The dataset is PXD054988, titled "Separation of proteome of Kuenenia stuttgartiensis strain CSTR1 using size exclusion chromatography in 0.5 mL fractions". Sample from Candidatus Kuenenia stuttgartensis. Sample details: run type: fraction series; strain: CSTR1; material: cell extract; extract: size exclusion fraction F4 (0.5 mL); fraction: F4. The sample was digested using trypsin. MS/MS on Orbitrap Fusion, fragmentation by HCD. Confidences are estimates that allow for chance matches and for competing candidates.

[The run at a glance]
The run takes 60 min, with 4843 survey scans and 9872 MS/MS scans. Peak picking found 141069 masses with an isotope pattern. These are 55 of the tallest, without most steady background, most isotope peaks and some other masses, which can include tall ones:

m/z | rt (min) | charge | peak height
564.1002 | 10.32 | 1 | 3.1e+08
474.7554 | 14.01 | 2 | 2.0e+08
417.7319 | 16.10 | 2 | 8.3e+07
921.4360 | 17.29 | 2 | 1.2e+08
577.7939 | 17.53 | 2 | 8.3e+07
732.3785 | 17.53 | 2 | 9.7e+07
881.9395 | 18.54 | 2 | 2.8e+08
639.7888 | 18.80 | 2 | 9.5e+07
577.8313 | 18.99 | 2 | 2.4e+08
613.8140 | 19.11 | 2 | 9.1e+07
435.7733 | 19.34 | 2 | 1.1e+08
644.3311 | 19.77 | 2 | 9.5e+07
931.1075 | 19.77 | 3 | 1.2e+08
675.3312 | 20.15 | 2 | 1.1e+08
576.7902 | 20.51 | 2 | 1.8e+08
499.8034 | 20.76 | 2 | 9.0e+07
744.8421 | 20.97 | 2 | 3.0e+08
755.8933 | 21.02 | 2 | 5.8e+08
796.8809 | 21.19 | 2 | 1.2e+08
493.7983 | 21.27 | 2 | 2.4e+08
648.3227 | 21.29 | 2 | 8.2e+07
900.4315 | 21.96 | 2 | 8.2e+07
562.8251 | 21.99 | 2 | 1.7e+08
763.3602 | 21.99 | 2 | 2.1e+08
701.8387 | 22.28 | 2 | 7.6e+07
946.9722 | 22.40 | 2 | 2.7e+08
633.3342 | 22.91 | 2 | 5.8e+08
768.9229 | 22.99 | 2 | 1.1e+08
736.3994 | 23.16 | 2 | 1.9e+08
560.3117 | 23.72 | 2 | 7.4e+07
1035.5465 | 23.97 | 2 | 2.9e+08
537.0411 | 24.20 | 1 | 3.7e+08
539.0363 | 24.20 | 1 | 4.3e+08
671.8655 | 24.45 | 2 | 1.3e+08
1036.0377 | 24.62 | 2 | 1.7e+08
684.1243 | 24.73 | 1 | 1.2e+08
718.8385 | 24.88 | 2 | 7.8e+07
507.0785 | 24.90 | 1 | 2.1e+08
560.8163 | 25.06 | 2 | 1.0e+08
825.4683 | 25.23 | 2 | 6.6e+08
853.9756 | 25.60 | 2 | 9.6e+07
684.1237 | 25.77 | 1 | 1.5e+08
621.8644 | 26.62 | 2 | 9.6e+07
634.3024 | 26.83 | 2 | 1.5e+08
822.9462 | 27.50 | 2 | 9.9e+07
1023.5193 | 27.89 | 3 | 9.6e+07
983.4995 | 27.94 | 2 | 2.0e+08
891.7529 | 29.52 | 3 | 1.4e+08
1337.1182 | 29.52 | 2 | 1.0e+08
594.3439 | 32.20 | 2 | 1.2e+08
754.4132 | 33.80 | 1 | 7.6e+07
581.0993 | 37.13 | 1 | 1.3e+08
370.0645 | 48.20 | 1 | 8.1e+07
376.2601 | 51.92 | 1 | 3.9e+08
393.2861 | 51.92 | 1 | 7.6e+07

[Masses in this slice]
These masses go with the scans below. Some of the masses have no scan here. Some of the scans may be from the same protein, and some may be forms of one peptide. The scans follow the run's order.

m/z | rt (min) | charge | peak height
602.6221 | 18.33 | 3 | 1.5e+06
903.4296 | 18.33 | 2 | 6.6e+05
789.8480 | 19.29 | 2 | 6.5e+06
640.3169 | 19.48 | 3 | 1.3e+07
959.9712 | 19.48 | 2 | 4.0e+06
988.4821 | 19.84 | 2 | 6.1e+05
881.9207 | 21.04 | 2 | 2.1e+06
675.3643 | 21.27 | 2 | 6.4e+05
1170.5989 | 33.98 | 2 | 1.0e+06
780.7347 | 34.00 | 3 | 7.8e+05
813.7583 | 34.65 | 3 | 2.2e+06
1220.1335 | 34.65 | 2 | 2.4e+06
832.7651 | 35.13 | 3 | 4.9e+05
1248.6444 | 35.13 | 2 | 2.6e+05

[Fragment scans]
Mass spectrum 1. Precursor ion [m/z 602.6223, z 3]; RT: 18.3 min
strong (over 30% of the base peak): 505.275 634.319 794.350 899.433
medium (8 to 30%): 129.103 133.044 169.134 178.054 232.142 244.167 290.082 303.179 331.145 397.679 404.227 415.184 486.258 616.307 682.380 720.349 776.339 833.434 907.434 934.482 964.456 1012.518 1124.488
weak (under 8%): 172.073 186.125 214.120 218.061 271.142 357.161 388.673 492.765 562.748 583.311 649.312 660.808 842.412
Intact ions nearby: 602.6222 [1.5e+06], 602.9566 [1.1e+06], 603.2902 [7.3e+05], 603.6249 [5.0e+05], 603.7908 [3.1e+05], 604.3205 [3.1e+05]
Marked peaks: 232.142 is y2 +GR, 303.179 is y3 +A, 404.227 is y4 +T, 505.275 is y5 +T, 634.319 is y6 +E, 794.350 is y7 +C(cam), 397.679 is y7^2, 907.434 is y8 +L, 964.456 is y9 +G, 1124.488 is y10 +C(cam), 562.748 is y10^2, 660.808 is y12^2 +PV, 486.258 is b4, 583.311 is b5 +P, 682.380 is b6 +V, 842.412 is b7 +C(cam), 899.433 is b8 +G, 1012.518 is b9 +L, 616.307 is y6-H2O, 776.339 is y7-H2O, 388.673 is y7-H2O^2, 218.061 is internal-C(cam)G, 290.082 is internal-C(cam)E, 331.145 is internal-C(cam)GL, 357.161 is internal-PVC(cam), 133.044 is imm C(cam)
Potential peptides:
- VKEEPVC(cam)GLC(cam)ETTAGR (prob. 98%)
From: DNA-directed RNA polymerase subunit beta' (rpoC, Q1Q127, Kuenenia stuttgartiensis)

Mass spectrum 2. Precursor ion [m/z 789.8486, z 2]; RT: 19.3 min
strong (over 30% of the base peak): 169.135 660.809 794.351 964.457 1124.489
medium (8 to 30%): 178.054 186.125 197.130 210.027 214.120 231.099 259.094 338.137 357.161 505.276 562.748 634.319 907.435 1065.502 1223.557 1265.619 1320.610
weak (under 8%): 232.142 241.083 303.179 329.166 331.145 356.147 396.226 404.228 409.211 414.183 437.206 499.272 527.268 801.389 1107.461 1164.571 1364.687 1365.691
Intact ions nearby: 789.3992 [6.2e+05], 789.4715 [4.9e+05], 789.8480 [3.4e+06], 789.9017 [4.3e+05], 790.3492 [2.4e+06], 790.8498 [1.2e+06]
Relative to scan 1, the neutral mass is about 227.16 Da lighter. The peaks in common include scan 1's y5, y6, y7, y8, y9, y10, y10^2 and y12^2. Shifted by that mass: scan 1's b4 to 259.094 (b2 here), b5 to 356.147 (b3 here).
Marked peaks: 232.142 is y2 +GR, 303.179 is y3 +A, 404.228 is y4 +T, 505.276 is y5 +T, 634.319 is y6 +E, 794.351 is y7 +C(cam), 907.435 is y8 +L, 964.457 is y9 +G, 1124.489 is y10 +C(cam), 562.748 is y10^2, 1223.557 is y11 +V, 1320.610 is y12 +P, 660.809 is y12^2, 259.094 is b2 +EE, 356.147 is b3 +P, 1107.461 is y10-NH3, 241.083 is b2-H2O, 338.137 is b3-H2O, 437.206 is b4-H2O, 231.099 is a2, 169.135 is internal-PV-CO, 197.130 is internal-PV, 331.145 is internal-C(cam)GL, 357.161 is internal-PVC(cam), 414.183 is internal-PVC(cam)G, 527.268 is internal-PVC(cam)GL
Potential peptides:
- EEPVC(cam)GLC(cam)ETTAGR (prob. 99%)
From: DNA-directed RNA polymerase subunit beta' (rpoC, Q1Q127, Kuenenia stuttgartiensis)

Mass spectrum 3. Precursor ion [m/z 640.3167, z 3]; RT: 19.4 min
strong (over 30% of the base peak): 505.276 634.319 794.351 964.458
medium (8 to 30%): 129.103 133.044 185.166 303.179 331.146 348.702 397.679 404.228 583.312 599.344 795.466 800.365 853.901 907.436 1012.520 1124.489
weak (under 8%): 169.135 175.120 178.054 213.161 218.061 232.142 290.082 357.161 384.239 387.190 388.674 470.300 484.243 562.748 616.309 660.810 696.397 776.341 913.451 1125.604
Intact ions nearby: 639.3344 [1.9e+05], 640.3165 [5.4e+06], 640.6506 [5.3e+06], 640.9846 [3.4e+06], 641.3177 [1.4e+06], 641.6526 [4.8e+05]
Relative to scan 1, the neutral mass is about 113.08 Da heavier. Shared peaks include that scan's y6, y7, y7^2, y8, y9, y10, y10^2 and y12^2. Shifted by that mass: scan 1's b4 to 599.344 (b5 here), b5 to 696.397 (b6 here), b6 to 795.466 (b7 here), b8 to 1012.520 (b9 here), b9 to 1125.604 (b10 here).
Marked peaks: 175.120 is y1 +R, 232.142 is y2 +G, 303.179 is y3 +A, 404.228 is y4 +T, 505.276 is y5 +T, 634.319 is y6 +E, 794.351 is y7 +C(cam), 397.679 is y7^2, 907.436 is y8 +L, 964.458 is y9 +G, 1124.489 is y10 +C(cam), 562.748 is y10^2, 660.810 is y12^2 +PV, 853.901 is y15^2 +KEE, 213.161 is b2 +LV, 470.300 is b4 +KE, 599.344 is b5 +E, 696.397 is b6 +P, 348.702 is b6^2, 795.466 is b7 +V, 1012.520 is b9 +C(cam)G, 1125.604 is b10 +L, 616.309 is y6-H2O, 776.341 is y7-H2O, 388.674 is y7-H2O^2, 185.166 is a2, 218.061 is internal-C(cam)G, 290.082 is internal-C(cam)E, 331.146 is internal-C(cam)GL, 357.161 is internal-PVC(cam), 387.190 is internal-KEE, 484.243 is internal-KEEP, 133.044 is imm C(cam)
Potential peptides:
- LVKEEPVC(cam)GLC(cam)ETTAGR (prob. 99%)
From: DNA-directed RNA polymerase subunit beta' (rpoC, Q1Q127, Kuenenia stuttgartiensis)

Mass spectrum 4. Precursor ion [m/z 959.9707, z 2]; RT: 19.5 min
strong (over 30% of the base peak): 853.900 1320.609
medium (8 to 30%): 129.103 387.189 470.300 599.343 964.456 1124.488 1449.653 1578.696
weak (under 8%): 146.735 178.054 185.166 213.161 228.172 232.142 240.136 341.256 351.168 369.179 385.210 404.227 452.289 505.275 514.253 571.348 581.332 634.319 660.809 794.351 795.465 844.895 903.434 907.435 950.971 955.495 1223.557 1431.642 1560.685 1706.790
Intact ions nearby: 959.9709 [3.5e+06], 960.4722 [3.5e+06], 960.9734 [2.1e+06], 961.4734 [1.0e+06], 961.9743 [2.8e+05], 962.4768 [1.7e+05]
Same neutral mass as scan 3, at another charge and at about the same time. The peaks in common include scan 3's y5, y6, y7, y8, y9, y10, y12^2 and y15^2.
Marked peaks: 232.142 is y2 +GR, 404.227 is y4 +TA, 505.275 is y5 +T, 634.319 is y6 +E, 794.351 is y7 +C(cam), 907.435 is y8 +L, 964.456 is y9 +G, 1124.488 is y10 +C(cam), 1223.557 is y11 +V, 1320.609 is y12 +P, 660.809 is y12^2, 1449.653 is y13 +E, 1578.696 is y14 +E, 1706.790 is y15 +K, 853.900 is y15^2, 903.434 is y16^2 +V, 213.161 is b2 +LV, 341.256 is b3 +K, 470.300 is b4 +E, 599.343 is b5 +E, 795.465 is b7 +PV, 955.495 is b8 +C(cam), 1431.642 is y13-H2O, 1560.685 is y14-H2O, 844.895 is y15-H2O^2, 452.289 is b4-H2O, 581.332 is b5-H2O, 185.166 is a2, 571.348 is a5, 950.971 is parent-H2O^2, 228.172 is internal-VK, 369.179 is internal-KEE-H2O, 387.189 is internal-KEE
Potential peptides:
- LVKEEPVC(cam)GLC(cam)ETTAGR (prob. 99%)
From: DNA-directed RNA polymerase subunit beta' (rpoC, Q1Q127, Kuenenia stuttgartiensis)

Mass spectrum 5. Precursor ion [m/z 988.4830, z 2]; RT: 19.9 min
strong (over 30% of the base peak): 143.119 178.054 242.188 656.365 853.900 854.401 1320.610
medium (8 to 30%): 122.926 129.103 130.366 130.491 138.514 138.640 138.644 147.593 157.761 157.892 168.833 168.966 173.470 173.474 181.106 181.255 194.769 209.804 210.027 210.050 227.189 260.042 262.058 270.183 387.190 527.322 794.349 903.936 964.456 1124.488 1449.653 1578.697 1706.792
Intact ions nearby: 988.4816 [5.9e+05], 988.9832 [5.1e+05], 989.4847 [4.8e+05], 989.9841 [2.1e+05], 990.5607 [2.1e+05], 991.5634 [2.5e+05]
Marked peaks: nothing assigned
Potential peptides: unassigned

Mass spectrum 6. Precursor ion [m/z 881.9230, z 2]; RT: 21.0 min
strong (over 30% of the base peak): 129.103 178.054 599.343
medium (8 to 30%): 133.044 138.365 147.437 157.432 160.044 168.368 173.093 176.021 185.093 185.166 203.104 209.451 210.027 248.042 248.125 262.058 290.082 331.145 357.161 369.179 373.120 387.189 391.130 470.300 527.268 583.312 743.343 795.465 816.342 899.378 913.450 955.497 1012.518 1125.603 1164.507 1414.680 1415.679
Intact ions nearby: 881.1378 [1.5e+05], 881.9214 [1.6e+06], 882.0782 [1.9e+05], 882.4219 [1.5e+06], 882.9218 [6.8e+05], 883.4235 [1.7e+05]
Compared with scan 4, the neutral mass is about 156.10 Da lighter. The peaks in common include that scan's b4, b5, b7 and b8. Moved by the same mass: scan 4's y4 to 248.125 (y3 here), y12 to 1164.507 (y11 here).
Marked peaks: 248.125 is y3 +TAG, 1164.507 is y11, 470.300 is b4, 599.343 is b5 +E, 795.465 is b7 +PV, 955.497 is b8 +C(cam), 1012.518 is b9 +G, 1125.603 is b10 +L, 1414.680 is b12 +C(cam)E, 185.166 is a2, 331.145 is internal-C(cam)GL, 357.161 is internal-PVC(cam), 369.179 is internal-KEE-H2O, 373.120 is internal-C(cam)ET-H2O, 387.189 is internal-KEE, 391.130 is internal-C(cam)ET, 527.268 is internal-PVC(cam)GL, 133.044 is imm C(cam), 1415.679 is b12 iso1
Potential peptides:
- LVKEEPVC(cam)GLC(cam)ETTAG (prob. 99%)
From: DNA-directed RNA polymerase subunit beta' (rpoC, Q1Q127, Kuenenia stuttgartiensis)

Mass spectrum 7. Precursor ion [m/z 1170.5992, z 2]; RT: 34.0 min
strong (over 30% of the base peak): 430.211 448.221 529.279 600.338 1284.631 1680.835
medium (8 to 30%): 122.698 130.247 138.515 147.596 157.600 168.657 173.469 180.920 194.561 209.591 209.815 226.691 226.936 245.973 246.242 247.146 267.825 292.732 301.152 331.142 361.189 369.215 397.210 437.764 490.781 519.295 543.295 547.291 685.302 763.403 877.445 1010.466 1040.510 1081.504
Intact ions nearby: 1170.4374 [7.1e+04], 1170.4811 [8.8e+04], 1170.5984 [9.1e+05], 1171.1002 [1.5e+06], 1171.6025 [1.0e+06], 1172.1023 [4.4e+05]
Marked peaks: 600.338 is y5, 763.403 is y6 +Y, 877.445 is y7 +N, 1040.510 is y8 +Y, 1284.631 is y10 +PF, 1680.835 is y14, 247.146 is b2 +VF, 361.189 is b3 +N, 448.221 is b4 +S, 547.291 is b5 +V, 430.211 is b4-H2O, 529.279 is b5-H2O, 519.295 is a5, 301.152 is internal-NSV, 397.210 is internal-LPEG, 685.302 is internal-PFYNY
Potential peptides:
- VFNSVLPEGIPFYNYPLDQK (prob. 99%)
From: DNA-directed RNA polymerase subunit beta' (rpoC, Q1Q127, Kuenenia stuttgartiensis)

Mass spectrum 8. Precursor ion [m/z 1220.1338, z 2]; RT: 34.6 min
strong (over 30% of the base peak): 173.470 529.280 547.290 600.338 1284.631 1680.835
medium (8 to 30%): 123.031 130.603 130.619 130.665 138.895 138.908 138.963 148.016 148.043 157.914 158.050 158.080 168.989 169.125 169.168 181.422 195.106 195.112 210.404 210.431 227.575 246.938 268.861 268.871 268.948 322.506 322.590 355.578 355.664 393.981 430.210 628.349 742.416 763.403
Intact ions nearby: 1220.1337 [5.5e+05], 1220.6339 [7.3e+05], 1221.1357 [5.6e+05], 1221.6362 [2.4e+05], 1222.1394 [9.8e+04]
Against scan 7, the neutral mass is about 99.07 Da heavier. The peaks in common include that scan's y5, y6, y10 and y14. Shifted by that mass: scan 7's b4 to 547.290 (b5 here).
Marked peaks: 600.338 is y5, 763.403 is y6 +Y, 1284.631 is y10, 1680.835 is y14, 547.290 is b5, 529.280 is b5-H2O, 628.349 is b6-H2O, 742.416 is b7-NH3
Potential peptides:
- VVFNSVLPEGIPFYNYPLDQK (prob. 90%)
From: DNA-directed RNA polymerase subunit beta' (rpoC, Q1Q127, Kuenenia stuttgartiensis)

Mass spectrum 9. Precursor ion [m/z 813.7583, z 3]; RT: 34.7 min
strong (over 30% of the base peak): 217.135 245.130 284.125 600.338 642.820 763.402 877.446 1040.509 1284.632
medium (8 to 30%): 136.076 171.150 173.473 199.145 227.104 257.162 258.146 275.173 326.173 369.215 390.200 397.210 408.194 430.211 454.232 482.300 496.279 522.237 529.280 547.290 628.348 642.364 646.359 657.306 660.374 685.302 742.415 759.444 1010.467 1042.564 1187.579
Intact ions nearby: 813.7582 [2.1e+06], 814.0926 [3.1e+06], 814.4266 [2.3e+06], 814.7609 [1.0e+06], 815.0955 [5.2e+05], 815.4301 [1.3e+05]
The same neutral mass as scan 8, at another charge and at about the same time. Recurring here: scan 8's b5, y5, y6 and y10.
Marked peaks: 275.173 is y2 +QK, 390.200 is y3 +D, 600.338 is y5 +PL, 763.402 is y6 +Y, 877.446 is y7 +N, 1040.509 is y8 +Y, 1187.579 is y9 +F, 1284.632 is y10 +P, 642.820 is y10^2, 199.145 is b2 +VV, 547.290 is b5 +FNS, 646.359 is b6 +V, 759.444 is b7 +L, 1042.564 is b10 +PEG, 257.162 is y2-H2O, 258.146 is y2-NH3, 529.280 is b5-H2O, 628.348 is b6-H2O, 742.415 is b7-NH3, 171.150 is a2, 217.135 is internal-PF-CO, 227.104 is internal-PE, 245.130 is internal-PF, 284.125 is internal-PEG, 326.173 is internal-PLD, 397.210 is internal-LPEG, 408.194 is internal-PFY, 454.232 is internal-PLDQ, 522.237 is internal-PFYN, 685.302 is internal-PFYNY, 136.076 is imm Y
Potential peptides:
- VVFNSVLPEGIPFYNYPLDQK (prob. 99%)
From: DNA-directed RNA polymerase subunit beta' (rpoC, Q1Q127, Kuenenia stuttgartiensis)

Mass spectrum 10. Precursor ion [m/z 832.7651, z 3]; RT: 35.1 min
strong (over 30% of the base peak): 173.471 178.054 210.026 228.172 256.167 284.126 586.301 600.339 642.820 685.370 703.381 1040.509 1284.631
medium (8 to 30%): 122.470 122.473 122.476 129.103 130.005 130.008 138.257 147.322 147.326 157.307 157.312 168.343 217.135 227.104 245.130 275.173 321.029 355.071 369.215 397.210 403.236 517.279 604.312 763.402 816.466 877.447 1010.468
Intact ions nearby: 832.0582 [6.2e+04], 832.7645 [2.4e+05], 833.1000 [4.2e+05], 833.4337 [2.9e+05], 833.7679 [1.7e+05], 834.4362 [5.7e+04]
Against scan 9, the neutral mass is about 57.02 Da heavier. The peaks in common include scan 9's y2, y5, y6, y7, y8, y10 and y10^2. Moved by the same mass: scan 9's b2 to 256.167, b5 to 604.312, b6 to 703.381, b7 to 816.466.
Marked peaks: 275.173 is y2 +QK, 600.339 is y5 +PLD, 763.402 is y6 +Y, 877.447 is y7 +N, 1040.509 is y8 +Y, 1284.631 is y10 +PF, 642.820 is y10^2, 256.167 is b2 +(cam)-VV, 403.236 is b3 +F, 517.279 is b4 +N, 604.312 is b5 +S, 703.381 is b6 +V, 816.466 is b7 +L, 586.301 is b5-H2O, 685.370 is b6-H2O, 129.103 is a1, 228.172 is a2, 217.135 is internal-PF-CO, 227.104 is internal-PE, 245.130 is internal-PF, 284.126 is internal-PEG, 397.210 is internal-LPEG
Potential peptides:
- (cam)-VVFNSVLPEGIPFYNYPLDQK (prob. 75%)
From: DNA-directed RNA polymerase subunit beta' (rpoC, Q1Q127, Kuenenia stuttgartiensis), if the peptide is right

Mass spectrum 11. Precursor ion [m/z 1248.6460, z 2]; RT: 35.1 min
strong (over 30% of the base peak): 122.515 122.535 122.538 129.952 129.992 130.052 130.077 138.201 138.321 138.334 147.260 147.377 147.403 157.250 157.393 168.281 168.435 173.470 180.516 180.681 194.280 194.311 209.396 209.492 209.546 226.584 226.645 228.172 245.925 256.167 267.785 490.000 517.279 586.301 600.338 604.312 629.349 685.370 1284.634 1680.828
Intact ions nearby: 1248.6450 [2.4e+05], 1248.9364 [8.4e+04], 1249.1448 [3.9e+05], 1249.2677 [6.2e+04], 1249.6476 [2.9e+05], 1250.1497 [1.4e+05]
Marked peaks: 600.338 is y5, 1284.634 is y10, 1680.828 is y14, 256.167 is b2 +(cam)-VV, 517.279 is b4 +FN, 604.312 is b5 +S, 586.301 is b5-H2O, 685.370 is b6-H2O, 228.172 is a2
Potential peptides:
- (cam)-VVFNSVLPEGIPFYNYPLDQK (prob. 40%)
From: DNA-directed RNA polymerase subunit beta' (rpoC, Q1Q127, Kuenenia stuttgartiensis), if the peptide is right

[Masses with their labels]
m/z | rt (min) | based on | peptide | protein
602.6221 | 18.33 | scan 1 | VKEEPVC(cam)GLC(cam)ETTAGR | rpoC
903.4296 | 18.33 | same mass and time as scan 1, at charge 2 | VKEEPVC(cam)GLC(cam)ETTAGR | rpoC
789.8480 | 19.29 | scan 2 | EEPVC(cam)GLC(cam)ETTAGR | rpoC
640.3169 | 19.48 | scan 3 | LVKEEPVC(cam)GLC(cam)ETTAGR | rpoC
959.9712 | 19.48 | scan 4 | LVKEEPVC(cam)GLC(cam)ETTAGR | rpoC
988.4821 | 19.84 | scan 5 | not assigned | -
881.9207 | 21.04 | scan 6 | LVKEEPVC(cam)GLC(cam)ETTAG | rpoC
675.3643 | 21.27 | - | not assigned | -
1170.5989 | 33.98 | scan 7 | VFNSVLPEGIPFYNYPLDQK | rpoC
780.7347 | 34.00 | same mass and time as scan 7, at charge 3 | VFNSVLPEGIPFYNYPLDQK | rpoC
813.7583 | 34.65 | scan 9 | VVFNSVLPEGIPFYNYPLDQK | rpoC
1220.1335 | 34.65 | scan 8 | VVFNSVLPEGIPFYNYPLDQK | rpoC
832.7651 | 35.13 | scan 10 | (cam)-VVFNSVLPEGIPFYNYPLDQK (uncertain) | rpoC, if the peptide is right
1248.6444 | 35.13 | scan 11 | (cam)-VVFNSVLPEGIPFYNYPLDQK (only a guess) | rpoC, if the peptide is right

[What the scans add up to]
- Scans 1, 2, 3, 4, 6, 7, 8 and 9: 6 peptides of DNA-directed RNA polymerase subunit beta' (rpoC, Q1Q127, Kuenenia stuttgartiensis). These scans cover residues 559-596 of its 1369 residues. Scans 10 and 11 may belong here too.